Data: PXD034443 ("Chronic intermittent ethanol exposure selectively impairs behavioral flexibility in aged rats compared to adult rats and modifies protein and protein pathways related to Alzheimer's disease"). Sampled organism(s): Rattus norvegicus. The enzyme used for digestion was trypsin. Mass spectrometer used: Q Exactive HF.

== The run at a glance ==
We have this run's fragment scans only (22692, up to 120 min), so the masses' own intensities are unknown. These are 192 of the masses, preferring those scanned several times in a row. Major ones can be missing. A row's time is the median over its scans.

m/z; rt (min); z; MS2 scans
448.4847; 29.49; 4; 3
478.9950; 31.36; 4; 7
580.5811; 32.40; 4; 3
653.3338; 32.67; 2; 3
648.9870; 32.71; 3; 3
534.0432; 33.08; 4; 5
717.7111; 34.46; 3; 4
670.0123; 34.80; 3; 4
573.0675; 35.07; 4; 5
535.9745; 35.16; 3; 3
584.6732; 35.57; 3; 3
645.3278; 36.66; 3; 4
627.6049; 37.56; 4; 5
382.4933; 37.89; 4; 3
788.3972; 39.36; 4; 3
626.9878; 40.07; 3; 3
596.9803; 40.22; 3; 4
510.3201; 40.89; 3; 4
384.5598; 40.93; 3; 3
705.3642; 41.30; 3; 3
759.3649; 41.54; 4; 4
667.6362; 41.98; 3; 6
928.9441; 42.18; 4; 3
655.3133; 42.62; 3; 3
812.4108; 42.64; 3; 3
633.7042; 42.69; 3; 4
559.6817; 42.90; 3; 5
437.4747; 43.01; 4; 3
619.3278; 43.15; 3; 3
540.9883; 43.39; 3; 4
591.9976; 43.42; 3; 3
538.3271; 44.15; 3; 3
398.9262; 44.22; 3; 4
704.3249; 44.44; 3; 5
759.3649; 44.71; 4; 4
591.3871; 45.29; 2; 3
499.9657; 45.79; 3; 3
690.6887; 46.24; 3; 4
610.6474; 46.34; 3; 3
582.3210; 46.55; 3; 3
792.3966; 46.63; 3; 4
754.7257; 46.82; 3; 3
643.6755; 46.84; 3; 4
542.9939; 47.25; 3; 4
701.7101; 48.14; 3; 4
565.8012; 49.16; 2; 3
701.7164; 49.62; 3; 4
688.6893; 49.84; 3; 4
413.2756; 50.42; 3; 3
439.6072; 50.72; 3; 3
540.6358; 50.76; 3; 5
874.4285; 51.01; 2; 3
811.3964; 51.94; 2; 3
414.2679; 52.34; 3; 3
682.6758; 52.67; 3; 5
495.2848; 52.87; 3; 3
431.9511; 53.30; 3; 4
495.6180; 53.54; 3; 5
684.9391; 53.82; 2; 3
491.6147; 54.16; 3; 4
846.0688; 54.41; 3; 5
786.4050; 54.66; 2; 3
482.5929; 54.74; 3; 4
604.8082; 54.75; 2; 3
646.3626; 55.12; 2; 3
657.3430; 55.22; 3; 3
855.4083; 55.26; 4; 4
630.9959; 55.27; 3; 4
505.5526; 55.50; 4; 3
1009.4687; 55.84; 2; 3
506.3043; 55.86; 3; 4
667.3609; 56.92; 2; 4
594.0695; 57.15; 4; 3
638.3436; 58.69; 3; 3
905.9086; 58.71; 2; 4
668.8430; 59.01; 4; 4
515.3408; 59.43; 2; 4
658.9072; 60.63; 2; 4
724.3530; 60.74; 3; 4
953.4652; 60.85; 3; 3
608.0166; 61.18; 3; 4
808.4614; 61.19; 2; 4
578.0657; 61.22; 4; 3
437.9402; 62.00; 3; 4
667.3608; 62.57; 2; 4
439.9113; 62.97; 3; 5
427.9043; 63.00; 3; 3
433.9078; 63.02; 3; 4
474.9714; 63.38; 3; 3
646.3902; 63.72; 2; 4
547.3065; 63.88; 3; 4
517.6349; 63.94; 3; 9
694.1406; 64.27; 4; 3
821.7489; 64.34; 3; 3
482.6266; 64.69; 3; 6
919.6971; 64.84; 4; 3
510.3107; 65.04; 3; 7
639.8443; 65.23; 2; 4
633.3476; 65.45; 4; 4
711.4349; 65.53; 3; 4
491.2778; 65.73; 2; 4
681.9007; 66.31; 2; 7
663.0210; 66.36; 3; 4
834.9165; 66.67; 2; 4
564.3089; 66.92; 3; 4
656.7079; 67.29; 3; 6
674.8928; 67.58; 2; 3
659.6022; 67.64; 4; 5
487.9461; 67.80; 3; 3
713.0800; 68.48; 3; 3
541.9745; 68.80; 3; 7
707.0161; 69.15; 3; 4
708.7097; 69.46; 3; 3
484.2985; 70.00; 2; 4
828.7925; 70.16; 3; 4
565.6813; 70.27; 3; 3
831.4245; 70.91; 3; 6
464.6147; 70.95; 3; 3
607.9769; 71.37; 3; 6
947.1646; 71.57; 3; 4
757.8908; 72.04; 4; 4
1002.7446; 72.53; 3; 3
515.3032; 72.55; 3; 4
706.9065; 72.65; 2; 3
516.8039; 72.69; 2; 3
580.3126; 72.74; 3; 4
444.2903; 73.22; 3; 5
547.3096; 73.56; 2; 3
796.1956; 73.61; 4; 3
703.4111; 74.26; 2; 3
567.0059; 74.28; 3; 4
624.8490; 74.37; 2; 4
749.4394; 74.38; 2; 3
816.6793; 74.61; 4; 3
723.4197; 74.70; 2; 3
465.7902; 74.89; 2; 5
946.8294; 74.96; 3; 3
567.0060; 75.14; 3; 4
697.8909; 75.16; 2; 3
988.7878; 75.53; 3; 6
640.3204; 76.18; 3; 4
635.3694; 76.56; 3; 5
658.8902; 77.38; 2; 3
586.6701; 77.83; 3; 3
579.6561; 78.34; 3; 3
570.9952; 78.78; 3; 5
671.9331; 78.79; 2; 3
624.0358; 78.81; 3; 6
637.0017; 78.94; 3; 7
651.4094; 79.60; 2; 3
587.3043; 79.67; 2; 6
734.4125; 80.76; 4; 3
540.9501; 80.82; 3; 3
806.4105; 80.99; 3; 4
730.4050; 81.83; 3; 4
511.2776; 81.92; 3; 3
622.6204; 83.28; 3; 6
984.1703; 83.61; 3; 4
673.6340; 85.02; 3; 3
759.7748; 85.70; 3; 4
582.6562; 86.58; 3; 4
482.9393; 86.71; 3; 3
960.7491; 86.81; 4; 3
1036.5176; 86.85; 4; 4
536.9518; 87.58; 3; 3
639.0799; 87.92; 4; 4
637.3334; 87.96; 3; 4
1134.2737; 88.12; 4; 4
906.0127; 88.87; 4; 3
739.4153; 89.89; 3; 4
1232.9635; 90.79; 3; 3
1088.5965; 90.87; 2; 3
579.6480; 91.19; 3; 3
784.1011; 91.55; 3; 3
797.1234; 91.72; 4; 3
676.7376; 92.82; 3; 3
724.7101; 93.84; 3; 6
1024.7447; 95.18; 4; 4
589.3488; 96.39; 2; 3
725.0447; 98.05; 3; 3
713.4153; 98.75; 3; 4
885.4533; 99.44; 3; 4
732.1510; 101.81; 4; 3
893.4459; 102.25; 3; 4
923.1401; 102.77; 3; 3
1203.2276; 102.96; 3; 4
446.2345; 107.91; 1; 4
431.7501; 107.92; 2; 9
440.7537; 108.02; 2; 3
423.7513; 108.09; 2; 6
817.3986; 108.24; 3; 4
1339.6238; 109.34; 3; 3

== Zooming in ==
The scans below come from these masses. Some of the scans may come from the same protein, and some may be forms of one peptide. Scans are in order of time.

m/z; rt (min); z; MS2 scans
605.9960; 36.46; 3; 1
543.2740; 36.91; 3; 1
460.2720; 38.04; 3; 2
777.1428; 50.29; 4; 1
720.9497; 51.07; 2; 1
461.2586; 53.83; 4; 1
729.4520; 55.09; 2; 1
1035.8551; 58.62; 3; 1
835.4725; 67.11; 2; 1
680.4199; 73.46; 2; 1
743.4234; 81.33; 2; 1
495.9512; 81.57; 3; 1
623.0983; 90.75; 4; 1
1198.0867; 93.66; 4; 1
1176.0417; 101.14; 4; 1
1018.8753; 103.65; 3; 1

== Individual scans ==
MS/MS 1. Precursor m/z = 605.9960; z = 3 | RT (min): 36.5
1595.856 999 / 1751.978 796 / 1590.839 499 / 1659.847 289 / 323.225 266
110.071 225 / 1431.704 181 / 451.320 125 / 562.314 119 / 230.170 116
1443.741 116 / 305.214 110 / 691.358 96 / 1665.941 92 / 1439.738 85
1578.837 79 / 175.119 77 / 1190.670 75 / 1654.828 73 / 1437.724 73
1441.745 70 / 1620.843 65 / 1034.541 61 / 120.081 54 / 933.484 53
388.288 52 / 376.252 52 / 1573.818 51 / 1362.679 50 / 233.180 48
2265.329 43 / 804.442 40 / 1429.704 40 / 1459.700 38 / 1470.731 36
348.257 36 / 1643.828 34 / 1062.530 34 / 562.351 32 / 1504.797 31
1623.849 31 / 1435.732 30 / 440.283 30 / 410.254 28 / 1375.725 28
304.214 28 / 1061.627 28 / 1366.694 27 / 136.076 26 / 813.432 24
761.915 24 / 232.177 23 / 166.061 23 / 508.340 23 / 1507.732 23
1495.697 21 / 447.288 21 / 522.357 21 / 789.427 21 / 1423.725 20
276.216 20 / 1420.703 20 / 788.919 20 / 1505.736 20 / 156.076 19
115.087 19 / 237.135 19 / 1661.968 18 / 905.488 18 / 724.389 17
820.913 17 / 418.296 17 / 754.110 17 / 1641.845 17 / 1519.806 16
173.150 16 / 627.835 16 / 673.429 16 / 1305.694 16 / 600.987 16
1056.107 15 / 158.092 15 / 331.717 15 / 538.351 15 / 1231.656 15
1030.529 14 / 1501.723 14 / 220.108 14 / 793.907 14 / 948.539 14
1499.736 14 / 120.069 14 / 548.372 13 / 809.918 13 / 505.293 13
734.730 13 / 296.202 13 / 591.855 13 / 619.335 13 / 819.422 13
Best match: (tmtpro)-AADELEEM(ox)K(tmtpro)R
P(correct): 90%
Peak labels:
m/z 562.314: b3
m/z 305.214: intact tag
m/z 691.358: b4
m/z 175.119: y1
m/z 1190.670: y7-CH4SO
m/z 933.484: b6
m/z 376.252: b1
m/z 804.442: b5
m/z 348.257: a1
m/z 1062.530: b7
m/z 1623.849: b9-H2O
m/z 304.214: y2^2
m/z 1061.627: y6-CH4SO
m/z 447.288: b2
m/z 905.488: a6
m/z 627.835: y7^2
m/z 1305.694: y8-CH4SO
m/z 158.092: y1-NH3
m/z 948.539: y5-CH4SO

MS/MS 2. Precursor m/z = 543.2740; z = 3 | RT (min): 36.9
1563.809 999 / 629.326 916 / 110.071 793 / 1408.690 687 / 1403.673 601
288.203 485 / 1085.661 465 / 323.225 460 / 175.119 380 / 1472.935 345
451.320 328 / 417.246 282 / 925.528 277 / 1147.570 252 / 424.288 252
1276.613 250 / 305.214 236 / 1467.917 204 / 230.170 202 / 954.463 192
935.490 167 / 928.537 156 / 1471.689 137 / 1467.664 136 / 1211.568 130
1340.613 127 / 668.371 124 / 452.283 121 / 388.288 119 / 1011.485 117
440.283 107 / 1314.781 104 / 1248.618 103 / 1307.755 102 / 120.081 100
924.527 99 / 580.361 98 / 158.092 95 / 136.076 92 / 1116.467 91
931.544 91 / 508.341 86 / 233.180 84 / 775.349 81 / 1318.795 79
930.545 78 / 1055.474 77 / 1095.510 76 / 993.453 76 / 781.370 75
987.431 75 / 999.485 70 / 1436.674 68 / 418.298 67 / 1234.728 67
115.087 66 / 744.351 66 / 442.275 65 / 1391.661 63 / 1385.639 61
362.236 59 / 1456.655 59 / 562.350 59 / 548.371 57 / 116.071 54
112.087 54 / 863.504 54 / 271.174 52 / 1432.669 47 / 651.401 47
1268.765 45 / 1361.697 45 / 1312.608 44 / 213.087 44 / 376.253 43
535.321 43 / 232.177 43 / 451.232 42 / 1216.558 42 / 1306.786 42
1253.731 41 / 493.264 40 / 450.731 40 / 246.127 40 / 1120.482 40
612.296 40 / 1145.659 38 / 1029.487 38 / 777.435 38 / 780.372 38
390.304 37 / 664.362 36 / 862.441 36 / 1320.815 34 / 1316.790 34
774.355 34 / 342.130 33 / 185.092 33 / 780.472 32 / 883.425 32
Best match: (tmtpro)-FM(ox)ERDPDELR
P(correct): 99%
Peak labels:
m/z 629.326: y5
m/z 288.203: y2
m/z 175.119: y1
m/z 417.246: y3
m/z 1147.570: b7-CH4SO
m/z 424.288: a1
m/z 1276.613: b8-CH4SO
m/z 305.214: intact tag
m/z 935.490: b5-CH4SO
m/z 1211.568: b7
m/z 1340.613: b8
m/z 452.283: b1
m/z 1011.485: y8-H2O
m/z 120.081: immonium F
m/z 158.092: y1-NH3
m/z 999.485: b5
m/z 1436.674: b9-NH3
m/z 744.351: y6
m/z 112.087: immonium R-NH3
m/z 271.174: y2-NH3
m/z 1312.608: a8
m/z 535.321: b2-CH4SO
m/z 451.232: y7^2 iso1
m/z 450.731: y7^2
m/z 612.296: y5-NH3
m/z 1029.487: y8
m/z 664.362: b3-CH4SO
m/z 342.130: internal PDE
m/z 883.425: y7-NH3

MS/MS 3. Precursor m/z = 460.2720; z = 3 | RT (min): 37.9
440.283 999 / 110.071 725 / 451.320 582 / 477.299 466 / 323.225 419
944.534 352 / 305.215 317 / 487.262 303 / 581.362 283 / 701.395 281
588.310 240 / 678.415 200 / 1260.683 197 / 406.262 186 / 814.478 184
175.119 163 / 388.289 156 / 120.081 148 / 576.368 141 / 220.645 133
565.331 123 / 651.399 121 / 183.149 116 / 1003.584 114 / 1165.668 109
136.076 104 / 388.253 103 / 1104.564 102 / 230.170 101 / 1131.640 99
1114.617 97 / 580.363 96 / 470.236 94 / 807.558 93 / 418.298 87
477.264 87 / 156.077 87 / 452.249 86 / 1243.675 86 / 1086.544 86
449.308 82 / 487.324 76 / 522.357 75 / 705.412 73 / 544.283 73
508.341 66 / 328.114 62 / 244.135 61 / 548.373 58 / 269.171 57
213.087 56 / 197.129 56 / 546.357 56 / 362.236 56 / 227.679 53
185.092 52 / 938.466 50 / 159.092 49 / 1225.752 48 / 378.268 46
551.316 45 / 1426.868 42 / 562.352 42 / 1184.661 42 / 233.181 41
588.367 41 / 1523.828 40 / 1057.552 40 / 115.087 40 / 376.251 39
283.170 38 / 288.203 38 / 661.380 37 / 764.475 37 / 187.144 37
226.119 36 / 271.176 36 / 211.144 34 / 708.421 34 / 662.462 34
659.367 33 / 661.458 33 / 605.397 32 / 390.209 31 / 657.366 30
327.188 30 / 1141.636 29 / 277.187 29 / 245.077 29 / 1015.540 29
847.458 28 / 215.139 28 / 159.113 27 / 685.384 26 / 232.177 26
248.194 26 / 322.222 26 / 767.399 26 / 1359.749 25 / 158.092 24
Best match: (tmtpro)-YPIITPSQR
P(correct): 99%
Peak labels:
m/z 440.283: a1
m/z 305.215: intact tag
m/z 487.262: y4
m/z 701.395: y6
m/z 588.310: y5
m/z 678.415: b3
m/z 814.478: y7
m/z 175.119: y1
m/z 565.331: b2
m/z 136.076: immonium Y
m/z 470.236: y4-NH3
m/z 244.135: y4^2
m/z 390.209: y3
m/z 158.092: y1-NH3

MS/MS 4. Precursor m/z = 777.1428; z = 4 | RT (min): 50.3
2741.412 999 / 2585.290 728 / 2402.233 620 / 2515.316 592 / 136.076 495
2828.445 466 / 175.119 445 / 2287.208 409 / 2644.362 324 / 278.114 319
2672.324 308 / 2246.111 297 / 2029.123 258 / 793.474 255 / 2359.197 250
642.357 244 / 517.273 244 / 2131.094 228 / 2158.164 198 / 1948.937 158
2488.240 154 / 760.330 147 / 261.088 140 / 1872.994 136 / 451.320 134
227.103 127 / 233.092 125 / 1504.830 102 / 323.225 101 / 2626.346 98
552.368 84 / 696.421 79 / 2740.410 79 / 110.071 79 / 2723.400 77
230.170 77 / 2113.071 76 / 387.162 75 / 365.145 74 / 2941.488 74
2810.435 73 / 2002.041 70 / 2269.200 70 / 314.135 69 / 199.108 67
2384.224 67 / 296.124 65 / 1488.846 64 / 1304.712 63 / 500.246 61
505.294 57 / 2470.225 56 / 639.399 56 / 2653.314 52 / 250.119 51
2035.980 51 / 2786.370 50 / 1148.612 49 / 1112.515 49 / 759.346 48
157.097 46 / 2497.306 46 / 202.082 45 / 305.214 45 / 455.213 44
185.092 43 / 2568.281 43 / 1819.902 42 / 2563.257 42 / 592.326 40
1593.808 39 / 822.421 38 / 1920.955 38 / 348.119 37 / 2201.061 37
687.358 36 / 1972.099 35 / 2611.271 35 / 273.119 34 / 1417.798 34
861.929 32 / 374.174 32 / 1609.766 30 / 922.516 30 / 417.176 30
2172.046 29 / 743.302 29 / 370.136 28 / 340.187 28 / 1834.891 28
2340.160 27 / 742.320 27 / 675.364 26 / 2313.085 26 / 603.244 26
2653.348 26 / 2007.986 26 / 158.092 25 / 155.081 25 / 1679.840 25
Best match: (tmtpro)-YNSPELDEEGYSIRPEEPGSTK(tmtpro)
P(correct): 90%
Peak labels:
m/z 136.076: immonium Y
m/z 793.474: y5
m/z 517.273: y7-H2O^2
m/z 451.320: y1
m/z 1504.830: y11
m/z 552.368: y2
m/z 696.421: y4
m/z 1304.712: y9
m/z 639.399: y3
m/z 1148.612: y8
m/z 305.214: intact tag
m/z 1417.798: y10
m/z 922.516: y6
m/z 2340.160: y18
m/z 2313.085: b17

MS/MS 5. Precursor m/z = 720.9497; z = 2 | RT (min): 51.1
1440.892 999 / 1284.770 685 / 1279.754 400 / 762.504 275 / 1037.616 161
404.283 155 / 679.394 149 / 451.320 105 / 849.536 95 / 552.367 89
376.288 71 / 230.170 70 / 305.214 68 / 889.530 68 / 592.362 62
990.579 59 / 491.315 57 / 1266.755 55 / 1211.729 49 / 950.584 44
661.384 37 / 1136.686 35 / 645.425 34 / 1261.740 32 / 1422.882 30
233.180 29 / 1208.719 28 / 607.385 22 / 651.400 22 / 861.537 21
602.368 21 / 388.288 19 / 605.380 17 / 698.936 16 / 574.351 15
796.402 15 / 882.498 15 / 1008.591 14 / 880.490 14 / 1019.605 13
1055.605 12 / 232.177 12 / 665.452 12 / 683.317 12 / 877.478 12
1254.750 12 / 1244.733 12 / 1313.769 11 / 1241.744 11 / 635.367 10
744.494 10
Best match: (tmtpro)-VSTSPLTK(tmtpro)
P(correct): 99%
Peak labels:
m/z 1440.892: parent
m/z 762.504: y4
m/z 1037.616: y7
m/z 404.283: b1
m/z 679.394: b4
m/z 451.320: y1
m/z 849.536: y5
m/z 552.367: y2
m/z 376.288: a1
m/z 305.214: intact tag
m/z 889.530: b6
m/z 592.362: b3
m/z 990.579: b7
m/z 491.315: b2
m/z 950.584: y6
m/z 661.384: b4-H2O
m/z 651.400: a4
m/z 861.537: a6
m/z 574.351: b3-H2O
m/z 1019.605: y7-H2O
m/z 665.452: y3
m/z 744.494: y4-H2O

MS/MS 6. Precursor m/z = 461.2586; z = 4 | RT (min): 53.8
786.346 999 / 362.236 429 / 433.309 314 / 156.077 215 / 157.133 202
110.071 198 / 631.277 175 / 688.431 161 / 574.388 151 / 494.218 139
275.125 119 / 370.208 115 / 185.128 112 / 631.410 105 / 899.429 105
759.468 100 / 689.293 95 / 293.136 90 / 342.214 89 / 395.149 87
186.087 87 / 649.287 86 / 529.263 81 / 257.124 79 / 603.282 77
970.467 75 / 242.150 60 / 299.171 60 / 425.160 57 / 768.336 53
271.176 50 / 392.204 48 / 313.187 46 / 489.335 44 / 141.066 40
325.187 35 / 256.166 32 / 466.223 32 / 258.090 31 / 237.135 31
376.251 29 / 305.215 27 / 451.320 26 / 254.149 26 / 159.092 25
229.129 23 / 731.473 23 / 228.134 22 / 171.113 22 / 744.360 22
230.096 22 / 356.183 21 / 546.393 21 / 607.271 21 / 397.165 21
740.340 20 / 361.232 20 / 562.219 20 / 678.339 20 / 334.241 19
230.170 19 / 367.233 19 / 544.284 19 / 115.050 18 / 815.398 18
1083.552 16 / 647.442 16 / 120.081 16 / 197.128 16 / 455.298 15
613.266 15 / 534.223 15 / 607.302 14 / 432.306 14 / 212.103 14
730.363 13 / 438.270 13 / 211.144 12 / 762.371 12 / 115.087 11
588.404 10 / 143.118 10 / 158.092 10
Best match: (tmtpro)-GVLGGALAIPC(cam)HVHH
P(correct): 99%
Peak labels:
m/z 786.346: y6
m/z 362.236: b1
m/z 433.309: a2
m/z 156.077: y1
m/z 157.133: internal AL-CO
m/z 110.071: immonium H
m/z 631.277: internal PC(cam)HVH
m/z 688.431: b5
m/z 574.388: b3
m/z 494.218: internal PC(cam)HV
m/z 275.125: y2-H2O
m/z 185.128: internal AL
m/z 631.410: b4
m/z 899.429: y7
m/z 759.468: b6
m/z 689.293: y5
m/z 293.136: y2
m/z 395.149: internal PC(cam)H
m/z 186.087: internal GGA
m/z 529.263: y4
m/z 970.467: y8
m/z 242.150: internal GAL
m/z 299.171: internal LGGA
m/z 392.204: y3
m/z 313.187: internal GALA
m/z 256.166: internal ALA
m/z 258.090: internal PC(cam)
m/z 237.135: internal HV
m/z 305.215: intact tag
m/z 731.473: a6
m/z 228.134: internal LGG
m/z 171.113: internal LG
m/z 230.096: internal PC(cam)-CO
m/z 546.393: a3
m/z 397.165: internal C(cam)HV
m/z 334.241: a1
m/z 115.050: internal GG
m/z 1083.552: y9
m/z 534.223: internal C(cam)HVH
m/z 211.144: internal IP
m/z 143.118: internal LG-CO

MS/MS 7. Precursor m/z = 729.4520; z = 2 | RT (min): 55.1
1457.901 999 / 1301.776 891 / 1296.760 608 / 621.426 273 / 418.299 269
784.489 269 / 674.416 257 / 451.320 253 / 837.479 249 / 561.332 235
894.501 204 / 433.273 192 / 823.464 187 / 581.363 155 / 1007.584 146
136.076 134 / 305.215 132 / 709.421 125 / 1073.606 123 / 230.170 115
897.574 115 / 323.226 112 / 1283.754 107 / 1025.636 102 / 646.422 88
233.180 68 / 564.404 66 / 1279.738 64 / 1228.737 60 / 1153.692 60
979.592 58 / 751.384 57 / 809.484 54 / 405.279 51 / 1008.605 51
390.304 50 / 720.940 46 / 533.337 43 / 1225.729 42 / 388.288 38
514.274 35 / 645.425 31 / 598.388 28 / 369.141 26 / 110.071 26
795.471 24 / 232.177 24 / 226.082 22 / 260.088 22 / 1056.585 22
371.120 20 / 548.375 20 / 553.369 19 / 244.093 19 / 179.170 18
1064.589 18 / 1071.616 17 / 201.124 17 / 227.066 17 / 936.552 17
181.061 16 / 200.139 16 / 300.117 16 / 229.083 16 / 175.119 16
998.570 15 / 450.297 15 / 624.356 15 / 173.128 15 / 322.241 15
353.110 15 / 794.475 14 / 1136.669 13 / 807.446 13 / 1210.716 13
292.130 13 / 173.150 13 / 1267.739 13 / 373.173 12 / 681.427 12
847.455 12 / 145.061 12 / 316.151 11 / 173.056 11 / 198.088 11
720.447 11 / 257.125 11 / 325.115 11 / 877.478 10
Best match: (tmtpro)-QQLYGIK(tmtpro)
P(correct): 99%
Peak labels:
m/z 1457.901: parent
m/z 621.426: y3
m/z 784.489: y4
m/z 674.416: b3
m/z 451.320: y1
m/z 837.479: b4
m/z 561.332: b2
m/z 894.501: b5
m/z 433.273: b1
m/z 1007.584: b6
m/z 136.076: immonium Y
m/z 305.215: intact tag
m/z 897.574: y5
m/z 1025.636: y6
m/z 646.422: a3
m/z 564.404: y2
m/z 979.592: a6
m/z 809.484: a4
m/z 405.279: a1
m/z 1008.605: y6-NH3
m/z 720.940: parent-NH3^2
m/z 533.337: a2
m/z 720.447: parent-H2O^2
m/z 877.478: b5-NH3

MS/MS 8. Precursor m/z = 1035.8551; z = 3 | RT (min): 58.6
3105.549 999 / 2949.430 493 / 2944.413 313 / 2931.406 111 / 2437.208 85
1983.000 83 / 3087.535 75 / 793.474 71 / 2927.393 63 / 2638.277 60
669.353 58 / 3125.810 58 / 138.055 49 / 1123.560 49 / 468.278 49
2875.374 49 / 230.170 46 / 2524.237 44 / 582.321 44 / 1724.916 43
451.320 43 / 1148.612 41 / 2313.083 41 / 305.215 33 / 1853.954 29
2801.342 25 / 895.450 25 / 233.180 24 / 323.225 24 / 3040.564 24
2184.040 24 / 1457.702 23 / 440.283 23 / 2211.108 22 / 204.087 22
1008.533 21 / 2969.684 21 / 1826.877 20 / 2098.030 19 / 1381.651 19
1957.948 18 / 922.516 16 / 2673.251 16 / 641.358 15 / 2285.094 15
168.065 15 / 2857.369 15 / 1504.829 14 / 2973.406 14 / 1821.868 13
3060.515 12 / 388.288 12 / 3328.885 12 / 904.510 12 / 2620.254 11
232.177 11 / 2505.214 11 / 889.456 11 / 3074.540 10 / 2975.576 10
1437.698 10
Same neutral mass as scan 4, in a different charge state, but 8 min later. Shared peaks include that scan's b17, y1, y5, y6, y8 and y11.
Best match: (tmtpro)-YNSPELDEEGYSIRPEEPGSTK(tmtpro)
P(correct): 99%
Peak labels:
m/z 3105.549: parent
m/z 2437.208: y19
m/z 1983.000: y15
m/z 793.474: y5
m/z 2638.277: y21
m/z 669.353: b3
m/z 1123.560: b7
m/z 468.278: b1
m/z 2524.237: y20
m/z 582.321: b2
m/z 1724.916: y13
m/z 451.320: y1
m/z 1148.612: y8
m/z 2313.083: b17
m/z 305.215: intact tag
m/z 1853.954: y14
m/z 895.450: b5
m/z 2184.040: b16
m/z 440.283: a1
m/z 2211.108: y17
m/z 1008.533: b6
m/z 2098.030: y16
m/z 1381.651: b9
m/z 1957.948: b14
m/z 922.516: y6
m/z 641.358: a3
m/z 2285.094: a17
m/z 1504.829: y11
m/z 904.510: y6-H2O
m/z 2620.254: y21-H2O

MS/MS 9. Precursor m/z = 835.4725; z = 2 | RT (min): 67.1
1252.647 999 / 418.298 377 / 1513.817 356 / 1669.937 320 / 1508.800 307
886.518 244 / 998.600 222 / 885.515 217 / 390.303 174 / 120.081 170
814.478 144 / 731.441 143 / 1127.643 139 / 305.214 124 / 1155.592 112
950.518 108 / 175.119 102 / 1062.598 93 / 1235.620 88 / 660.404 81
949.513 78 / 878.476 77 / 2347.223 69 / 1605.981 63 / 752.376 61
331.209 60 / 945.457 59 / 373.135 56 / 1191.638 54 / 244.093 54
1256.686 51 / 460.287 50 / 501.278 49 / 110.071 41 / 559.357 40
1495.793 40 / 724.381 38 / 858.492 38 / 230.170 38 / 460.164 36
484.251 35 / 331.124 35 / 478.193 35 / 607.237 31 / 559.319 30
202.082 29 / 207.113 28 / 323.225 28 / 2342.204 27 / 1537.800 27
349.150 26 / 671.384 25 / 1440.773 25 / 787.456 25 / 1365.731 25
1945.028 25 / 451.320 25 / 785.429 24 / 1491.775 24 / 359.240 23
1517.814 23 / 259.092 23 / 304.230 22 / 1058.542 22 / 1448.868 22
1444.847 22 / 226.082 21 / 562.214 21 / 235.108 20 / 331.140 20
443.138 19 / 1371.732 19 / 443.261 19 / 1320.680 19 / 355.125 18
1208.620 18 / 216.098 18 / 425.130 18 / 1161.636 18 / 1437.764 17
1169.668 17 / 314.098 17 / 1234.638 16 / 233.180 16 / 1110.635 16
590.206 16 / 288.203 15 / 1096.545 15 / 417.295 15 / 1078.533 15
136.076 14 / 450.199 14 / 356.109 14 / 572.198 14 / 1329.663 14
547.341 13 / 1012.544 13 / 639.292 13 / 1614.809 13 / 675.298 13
Best match: (tmtpro)-LPPIC(cam)NGLPTQR
P(correct): 99%
Peak labels:
m/z 1252.647: y11
m/z 418.298: b1
m/z 1669.937: parent
m/z 886.518: b5 iso1
m/z 885.515: b5
m/z 390.303: a1
m/z 305.214: intact tag
m/z 1155.592: y10
m/z 175.119: y1
m/z 1235.620: y11-NH3
m/z 945.457: y8
m/z 501.278: y4
m/z 484.251: y4-NH3
m/z 671.384: y6
m/z 785.429: y7
m/z 1058.542: y9
m/z 1169.668: b8
m/z 1234.638: y11-H2O
m/z 639.292: internal PPIC(cam)NG

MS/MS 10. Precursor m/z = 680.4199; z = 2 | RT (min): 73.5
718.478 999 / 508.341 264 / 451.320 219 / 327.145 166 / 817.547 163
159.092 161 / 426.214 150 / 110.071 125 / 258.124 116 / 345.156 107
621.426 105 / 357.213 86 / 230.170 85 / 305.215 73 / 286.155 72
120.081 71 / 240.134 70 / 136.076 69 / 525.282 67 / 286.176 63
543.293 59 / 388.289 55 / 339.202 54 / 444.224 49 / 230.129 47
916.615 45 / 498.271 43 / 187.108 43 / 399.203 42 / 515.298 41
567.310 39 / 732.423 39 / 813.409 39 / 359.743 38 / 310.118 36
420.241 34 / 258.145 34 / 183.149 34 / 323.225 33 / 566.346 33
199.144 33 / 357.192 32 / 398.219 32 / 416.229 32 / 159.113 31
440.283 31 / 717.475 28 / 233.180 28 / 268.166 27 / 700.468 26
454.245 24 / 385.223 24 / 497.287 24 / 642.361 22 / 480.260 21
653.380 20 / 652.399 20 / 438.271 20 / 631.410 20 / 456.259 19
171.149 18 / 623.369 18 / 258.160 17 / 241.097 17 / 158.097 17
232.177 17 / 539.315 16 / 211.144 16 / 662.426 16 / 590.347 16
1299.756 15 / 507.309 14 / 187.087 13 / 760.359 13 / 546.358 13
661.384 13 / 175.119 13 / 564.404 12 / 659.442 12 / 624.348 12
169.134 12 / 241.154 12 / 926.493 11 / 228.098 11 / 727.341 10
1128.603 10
Best match: WASVVVPLGK(tmtpro)
P(correct): 99%
Peak labels:
m/z 718.478: y4
m/z 508.341: y2
m/z 451.320: y1
m/z 327.145: b3-H2O
m/z 817.547: y5
m/z 159.092: immonium W
m/z 426.214: b4-H2O
m/z 258.124: b2
m/z 345.156: b3
m/z 621.426: y3
m/z 357.213: internal ASVV
m/z 305.215: intact tag
m/z 240.134: internal ASV-H2O
m/z 525.282: b5-H2O
m/z 286.176: internal SVV
m/z 543.293: b5
m/z 444.224: b4
m/z 230.129: a2
m/z 916.615: y6
m/z 187.108: internal SV
m/z 515.298: a5
m/z 258.145: internal ASV
m/z 183.149: internal PL-CO
m/z 199.144: internal VV
m/z 416.229: a4
m/z 159.113: internal SV-CO
m/z 268.166: internal PLG
m/z 700.468: y4-H2O
m/z 642.361: b6
m/z 171.149: internal VV-CO
m/z 211.144: internal PL
m/z 624.348: b6-H2O

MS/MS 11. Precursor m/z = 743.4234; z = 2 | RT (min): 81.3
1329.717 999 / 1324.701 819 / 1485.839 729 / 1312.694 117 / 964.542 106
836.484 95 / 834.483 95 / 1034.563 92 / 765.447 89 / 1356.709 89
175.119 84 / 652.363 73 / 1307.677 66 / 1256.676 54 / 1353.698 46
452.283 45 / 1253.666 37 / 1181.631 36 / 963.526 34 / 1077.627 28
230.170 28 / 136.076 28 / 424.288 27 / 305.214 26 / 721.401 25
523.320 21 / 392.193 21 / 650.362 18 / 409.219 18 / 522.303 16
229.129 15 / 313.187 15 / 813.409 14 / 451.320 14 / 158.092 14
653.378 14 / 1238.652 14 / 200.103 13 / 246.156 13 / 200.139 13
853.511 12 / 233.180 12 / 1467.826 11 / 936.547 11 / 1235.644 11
Best match: (tmtpro)-FAELAQIYAR
P(correct): 99%
Peak labels:
m/z 1485.839: parent
m/z 964.542: b6
m/z 836.484: b5
m/z 834.483: y7
m/z 1034.563: y9
m/z 765.447: b4
m/z 175.119: y1
m/z 652.363: b3
m/z 452.283: b1
m/z 963.526: y8
m/z 1077.627: b7
m/z 136.076: immonium Y
m/z 424.288: a1
m/z 305.214: intact tag
m/z 721.401: y6
m/z 523.320: b2
m/z 392.193: y3-NH3
m/z 650.362: y5
m/z 409.219: y3
m/z 522.303: y4
m/z 229.129: y2-NH3
m/z 313.187: internal LAQ
m/z 158.092: y1-NH3
m/z 246.156: y2
m/z 936.547: a6

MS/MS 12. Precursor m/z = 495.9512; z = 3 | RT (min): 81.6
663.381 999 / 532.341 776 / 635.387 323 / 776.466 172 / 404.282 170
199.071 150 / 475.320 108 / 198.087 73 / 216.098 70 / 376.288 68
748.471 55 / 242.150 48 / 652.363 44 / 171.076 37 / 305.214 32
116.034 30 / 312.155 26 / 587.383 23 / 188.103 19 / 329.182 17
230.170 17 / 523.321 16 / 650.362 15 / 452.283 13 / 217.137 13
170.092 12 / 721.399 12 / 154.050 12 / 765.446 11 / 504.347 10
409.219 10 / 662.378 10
Same neutral mass as scan 11, in a different charge state and at about the same time. The peaks in common include that scan's b1, b2, b3, b4, y3, y5 and y6.
Best match: (tmtpro)-FAELAQIYAR
P(correct): 90%
Peak labels:
m/z 652.363: b3
m/z 305.214: intact tag
m/z 523.321: b2
m/z 650.362: y5
m/z 452.283: b1
m/z 721.399: y6
m/z 765.446: b4
m/z 409.219: y3

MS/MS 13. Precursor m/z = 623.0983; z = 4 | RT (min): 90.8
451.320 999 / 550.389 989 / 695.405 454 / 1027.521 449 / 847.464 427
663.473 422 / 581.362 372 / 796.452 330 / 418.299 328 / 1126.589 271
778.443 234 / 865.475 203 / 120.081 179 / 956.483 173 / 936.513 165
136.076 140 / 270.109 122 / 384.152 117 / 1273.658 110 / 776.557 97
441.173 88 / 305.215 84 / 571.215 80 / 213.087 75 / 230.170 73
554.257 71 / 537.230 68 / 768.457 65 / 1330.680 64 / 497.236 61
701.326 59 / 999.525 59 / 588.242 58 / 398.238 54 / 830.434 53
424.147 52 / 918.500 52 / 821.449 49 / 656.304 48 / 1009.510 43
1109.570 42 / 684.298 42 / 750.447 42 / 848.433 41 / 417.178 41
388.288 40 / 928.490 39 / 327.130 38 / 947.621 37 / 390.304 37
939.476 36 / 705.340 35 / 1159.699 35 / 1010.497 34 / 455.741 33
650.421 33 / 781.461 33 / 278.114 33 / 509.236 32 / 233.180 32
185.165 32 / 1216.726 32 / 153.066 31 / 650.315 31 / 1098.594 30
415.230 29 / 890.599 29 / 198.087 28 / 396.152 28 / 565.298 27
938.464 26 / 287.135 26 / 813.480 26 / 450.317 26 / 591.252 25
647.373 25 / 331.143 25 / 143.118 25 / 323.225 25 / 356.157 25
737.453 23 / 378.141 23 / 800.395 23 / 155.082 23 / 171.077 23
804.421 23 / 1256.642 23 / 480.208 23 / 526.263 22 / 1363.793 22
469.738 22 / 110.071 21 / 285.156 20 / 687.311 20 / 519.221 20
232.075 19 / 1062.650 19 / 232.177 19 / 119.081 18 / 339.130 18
Best match: (tmtpro)-LYNTC(cam)AVFGPDGNLLVK(tmtpro)
P(correct): 99%
Peak labels:
m/z 451.320: y1
m/z 550.389: y2
m/z 695.405: b3
m/z 1027.521: b6
m/z 847.464: y13^2
m/z 663.473: y3
m/z 581.362: b2
m/z 796.452: b4
m/z 418.299: b1
m/z 1126.589: b7
m/z 778.443: b4-H2O
m/z 120.081: immonium F
m/z 956.483: b5
m/z 136.076: immonium Y
m/z 270.109: internal GPD
m/z 384.152: internal PDGN
m/z 1273.658: b8
m/z 776.557: y4
m/z 305.215: intact tag
m/z 213.087: internal PD
m/z 768.457: a4
m/z 1330.680: b9
m/z 497.236: internal PDGNL
m/z 999.525: a6
m/z 398.238: internal GNLL
m/z 1009.510: b6-H2O
m/z 1109.570: b7-NH3
m/z 417.178: internal FGPD
m/z 928.490: a5
m/z 327.130: internal GPDG
m/z 947.621: y6
m/z 390.304: a1
m/z 1159.699: y8
m/z 1010.497: b6-NH3
m/z 278.114: internal YN
m/z 1216.726: y9
m/z 1098.594: a7
m/z 890.599: y5
m/z 938.464: b5-H2O
m/z 331.143: internal C(cam)AV
m/z 155.082: internal GP
m/z 1256.642: b8-NH3
m/z 1363.793: y10
m/z 285.156: internal GNL
m/z 232.075: internal C(cam)A
m/z 1062.650: y7

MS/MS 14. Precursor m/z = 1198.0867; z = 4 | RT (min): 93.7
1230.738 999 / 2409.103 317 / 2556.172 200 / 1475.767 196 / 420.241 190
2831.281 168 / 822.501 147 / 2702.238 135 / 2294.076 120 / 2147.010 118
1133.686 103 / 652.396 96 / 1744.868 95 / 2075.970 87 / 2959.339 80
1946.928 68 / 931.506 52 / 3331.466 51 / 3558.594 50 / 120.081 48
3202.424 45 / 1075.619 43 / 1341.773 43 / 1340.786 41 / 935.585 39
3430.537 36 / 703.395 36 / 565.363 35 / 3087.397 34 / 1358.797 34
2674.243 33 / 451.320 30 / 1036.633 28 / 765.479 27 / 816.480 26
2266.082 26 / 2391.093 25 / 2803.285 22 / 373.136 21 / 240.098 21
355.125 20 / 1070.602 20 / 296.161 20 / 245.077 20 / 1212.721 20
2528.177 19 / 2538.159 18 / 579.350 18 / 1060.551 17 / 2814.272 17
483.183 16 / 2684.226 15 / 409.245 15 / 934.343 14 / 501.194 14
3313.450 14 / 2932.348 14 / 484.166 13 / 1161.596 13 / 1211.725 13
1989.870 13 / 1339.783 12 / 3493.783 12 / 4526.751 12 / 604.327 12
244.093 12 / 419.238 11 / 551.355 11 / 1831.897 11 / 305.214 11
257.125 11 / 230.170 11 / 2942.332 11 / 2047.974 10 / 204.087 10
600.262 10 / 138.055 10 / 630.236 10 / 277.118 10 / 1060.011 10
Best match: (tmtpro)-DPSVLDETASRPGDSDEAFDFFEQQDEVQPPTLGLSNK(tmtpro)
P(correct): 99%
Peak labels:
m/z 1230.738: y9
m/z 2409.103: b20
m/z 2556.172: b21
m/z 1475.767: b11
m/z 420.241: b1
m/z 822.501: y5
m/z 2294.076: b19
m/z 2147.010: b18
m/z 1133.686: y8
m/z 652.396: y3
m/z 1744.868: b14
m/z 2075.970: b17
m/z 1946.928: b16
m/z 931.506: b6
m/z 120.081: immonium F
m/z 1341.773: y10-NH3
m/z 1340.786: y10-H2O
m/z 935.585: y6
m/z 703.395: b4
m/z 565.363: y2
m/z 1358.797: y10
m/z 451.320: y1
m/z 1036.633: y7
m/z 765.479: y4
m/z 816.480: b5
m/z 2266.082: a19
m/z 2391.093: b20-H2O
m/z 373.136: internal QDE
m/z 355.125: internal QDE-H2O
m/z 296.161: internal PPT
m/z 245.077: internal DE
m/z 1212.721: y9-H2O
m/z 2528.177: a21
m/z 2538.159: b21-H2O
m/z 579.350: internal PPTLGL
m/z 1060.551: b7
m/z 2814.272: b23-H2O
m/z 409.245: internal PPTL
m/z 501.194: internal EQQD
m/z 1161.596: b8
m/z 604.327: b3
m/z 244.093: internal QD
m/z 1831.897: b15
m/z 305.214: intact tag
m/z 257.125: internal QQ
m/z 2942.332: b24-H2O
m/z 2047.974: a17
m/z 277.118: internal FE

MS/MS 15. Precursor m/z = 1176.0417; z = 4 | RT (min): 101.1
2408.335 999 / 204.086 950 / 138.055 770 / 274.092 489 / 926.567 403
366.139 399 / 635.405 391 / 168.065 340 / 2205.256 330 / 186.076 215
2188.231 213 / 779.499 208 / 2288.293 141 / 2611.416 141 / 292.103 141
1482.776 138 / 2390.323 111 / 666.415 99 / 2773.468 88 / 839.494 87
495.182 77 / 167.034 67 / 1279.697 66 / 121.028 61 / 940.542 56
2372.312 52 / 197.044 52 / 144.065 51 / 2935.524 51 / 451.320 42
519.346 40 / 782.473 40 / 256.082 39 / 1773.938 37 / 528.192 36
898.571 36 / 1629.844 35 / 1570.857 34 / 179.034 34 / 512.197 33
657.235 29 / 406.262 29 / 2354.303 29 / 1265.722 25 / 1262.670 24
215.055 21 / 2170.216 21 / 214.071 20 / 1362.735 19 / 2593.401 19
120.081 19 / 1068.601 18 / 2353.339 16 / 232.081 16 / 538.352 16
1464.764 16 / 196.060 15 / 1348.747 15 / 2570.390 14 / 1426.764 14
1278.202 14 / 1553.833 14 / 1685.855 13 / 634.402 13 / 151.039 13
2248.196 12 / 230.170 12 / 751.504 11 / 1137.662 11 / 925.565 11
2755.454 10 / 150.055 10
Best match: (tmtpro)-TLFLFPNQTGFPSK(tmtpro) carrying about 2496 Da of N-glycan of unsettled composition
P(correct): 90%
Peak labels:
m/z 2408.335: Y1
m/z 204.086: HexNAc oxonium
m/z 138.055: HexNAc fragment oxonium
m/z 274.092: NeuAc-H2O oxonium
m/z 926.567: b5
m/z 366.139: HexHexNAc oxonium
m/z 635.405: y3
m/z 168.065: HexNAc-2H2O oxonium
m/z 2205.256: Y0
m/z 186.076: HexNAc-H2O oxonium
m/z 779.499: b4
m/z 2611.416: Y2
m/z 292.103: NeuAc oxonium
m/z 666.415: b3
m/z 2773.468: Y3
m/z 839.494: y5
m/z 1279.697: y9
m/z 940.542: y6
m/z 144.065: HexNAc fragment oxonium
m/z 2935.524: Y4
m/z 451.320: y1
m/z 519.346: b2
m/z 782.473: y4
m/z 528.192: Hex2HexNAc oxonium
m/z 898.571: a5
m/z 1570.857: b11
m/z 657.235: HexHexNAcNeuAc oxonium
m/z 406.262: b1
m/z 1265.722: b8
m/z 1262.670: y9-NH3
m/z 120.081: immonium F
m/z 1068.601: y7
m/z 538.352: y2
m/z 1348.747: b9-H2O
m/z 1426.764: y10
m/z 1553.833: b11-NH3
m/z 751.504: a4
m/z 1137.662: b7

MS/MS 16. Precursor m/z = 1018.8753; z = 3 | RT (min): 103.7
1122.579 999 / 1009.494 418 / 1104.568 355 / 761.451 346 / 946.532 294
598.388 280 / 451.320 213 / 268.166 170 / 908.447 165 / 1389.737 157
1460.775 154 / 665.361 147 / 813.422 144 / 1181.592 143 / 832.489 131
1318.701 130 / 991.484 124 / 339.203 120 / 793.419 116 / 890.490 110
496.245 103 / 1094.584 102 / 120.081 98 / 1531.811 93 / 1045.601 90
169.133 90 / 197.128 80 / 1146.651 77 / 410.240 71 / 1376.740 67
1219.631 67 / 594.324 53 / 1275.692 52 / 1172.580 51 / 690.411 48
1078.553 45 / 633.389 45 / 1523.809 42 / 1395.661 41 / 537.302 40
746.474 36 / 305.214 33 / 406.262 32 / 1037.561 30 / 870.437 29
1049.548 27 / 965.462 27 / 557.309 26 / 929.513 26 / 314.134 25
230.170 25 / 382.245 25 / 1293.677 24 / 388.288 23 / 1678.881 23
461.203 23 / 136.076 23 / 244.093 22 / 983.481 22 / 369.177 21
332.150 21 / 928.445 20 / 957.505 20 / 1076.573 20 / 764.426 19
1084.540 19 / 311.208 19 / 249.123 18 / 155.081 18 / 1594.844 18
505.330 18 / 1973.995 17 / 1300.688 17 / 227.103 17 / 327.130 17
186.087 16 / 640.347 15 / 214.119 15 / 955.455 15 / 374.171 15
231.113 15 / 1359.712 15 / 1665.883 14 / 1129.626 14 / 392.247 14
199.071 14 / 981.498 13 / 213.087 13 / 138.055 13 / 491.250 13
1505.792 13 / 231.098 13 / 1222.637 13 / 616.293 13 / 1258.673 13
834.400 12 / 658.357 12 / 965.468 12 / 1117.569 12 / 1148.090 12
Best match: (tmtpro)-TMGAQDTLPVAAAFTETVNAYFK(tmtpro)
P(correct): 99%
Peak labels:
m/z 1122.579: b8
m/z 1009.494: b7
m/z 1104.568: b8-H2O
m/z 761.451: y3
m/z 946.532: y5
m/z 598.388: y2
m/z 451.320: y1
m/z 268.166: internal PVA
m/z 908.447: b6
m/z 1389.737: b11
m/z 1460.775: b12
m/z 665.361: b4
m/z 832.489: y4
m/z 1318.701: b10
m/z 991.484: b7-H2O
m/z 339.203: internal PVAA
m/z 793.419: b5
m/z 1094.584: a8
m/z 120.081: immonium F
m/z 1531.811: b13
m/z 1045.601: y6
m/z 169.133: internal PV-CO
m/z 197.128: internal PV
m/z 1146.651: y7
m/z 410.240: internal PVAAA
m/z 1376.740: y9
m/z 1219.631: b9
m/z 594.324: b3
m/z 1275.692: y8
m/z 1523.809: y10
m/z 537.302: b2
m/z 305.214: intact tag
m/z 406.262: b1
m/z 557.309: internal PVAAAF
m/z 929.513: y5-NH3
m/z 1678.881: b14
m/z 136.076: immonium Y
m/z 244.093: internal QD
m/z 249.123: internal FT
m/z 1594.844: y11
m/z 1300.688: b10-H2O
m/z 186.087: internal NA
m/z 214.119: internal VN
m/z 231.113: internal FT-H2O
m/z 1359.712: y9-NH3
m/z 1665.883: y12
m/z 1129.626: y7-NH3
m/z 981.498: a7
m/z 213.087: internal TE-H2O
m/z 1505.792: y10-H2O
m/z 231.098: internal TE
m/z 1222.637: y20-NH3^2
m/z 1258.673: y8-NH3

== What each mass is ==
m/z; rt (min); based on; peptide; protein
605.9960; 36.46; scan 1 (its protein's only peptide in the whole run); (tmtpro)-AADELEEM(ox)K(tmtpro)R; Tceal1 (rests on one peptide)
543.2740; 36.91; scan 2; (tmtpro)-FM(ox)ERDPDELR; Uchl3
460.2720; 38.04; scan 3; (tmtpro)-YPIITPSQR; Bcan
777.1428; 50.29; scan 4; (tmtpro)-YNSPELDEEGYSIRPEEPGSTK(tmtpro); Sgip1
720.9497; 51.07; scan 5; (tmtpro)-VSTSPLTK(tmtpro); Tmx2
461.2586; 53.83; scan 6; (tmtpro)-GVLGGALAIPC(cam)HVHH; Bcan
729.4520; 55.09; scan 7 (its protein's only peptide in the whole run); (tmtpro)-QQLYGIK(tmtpro); Slc25a51 (rests on one peptide)
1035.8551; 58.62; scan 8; (tmtpro)-YNSPELDEEGYSIRPEEPGSTK(tmtpro); Sgip1
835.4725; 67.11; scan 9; (tmtpro)-LPPIC(cam)NGLPTQR; Tmx2
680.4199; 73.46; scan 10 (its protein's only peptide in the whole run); WASVVVPLGK(tmtpro); RT1 class Ia, locus A1 (A0A8I5ZMP3) (or a close relative) (rests on one peptide)
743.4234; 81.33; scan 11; (tmtpro)-FAELAQIYAR; Nit2
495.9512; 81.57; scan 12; (tmtpro)-FAELAQIYAR; Nit2
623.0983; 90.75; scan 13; (tmtpro)-LYNTC(cam)AVFGPDGNLLVK(tmtpro); Nit2
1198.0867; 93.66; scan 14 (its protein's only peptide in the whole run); (tmtpro)-DPSVLDETASRPGDSDEAFDFFEQQDEVQPPTLGLSNK(tmtpro); HCLS1-binding protein 3 (A6HAL7) (rests on one peptide)
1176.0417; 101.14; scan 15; (tmtpro)-TLFLFPNQTGFPSK(tmtpro) with an N-glycan of about 2496 Da, composition not settled; Bcan
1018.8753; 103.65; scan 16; (tmtpro)-TMGAQDTLPVAAAFTETVNAYFK(tmtpro); Sgip1

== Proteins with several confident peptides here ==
- Scans 3, 6 and 15: 3 peptides of Brevican core protein (Bcan, P55068). These scans cover residues 46-60, 312-320 and 330-343 of its 883 residues.
- Scans 4, 8 and 16: 2 peptides of SH3-containing GRB2-like protein 3-interacting protein 1 (Sgip1, P0DJJ3). These scans cover residues 76-97 and 552-574 of its 827 residues.
- Scans 5 and 9: 2 peptides of Thioredoxin-related transmembrane protein 2 (Tmx2, Q5XIK2). These scans cover residues 42-53 and 208-215 of its 295 residues.
- Scans 11, 12 and 13: 2 peptides of Omega-amidase NIT2 (Nit2, Q497B0). These scans cover residues 93-109 and 158-167 of its 276 residues.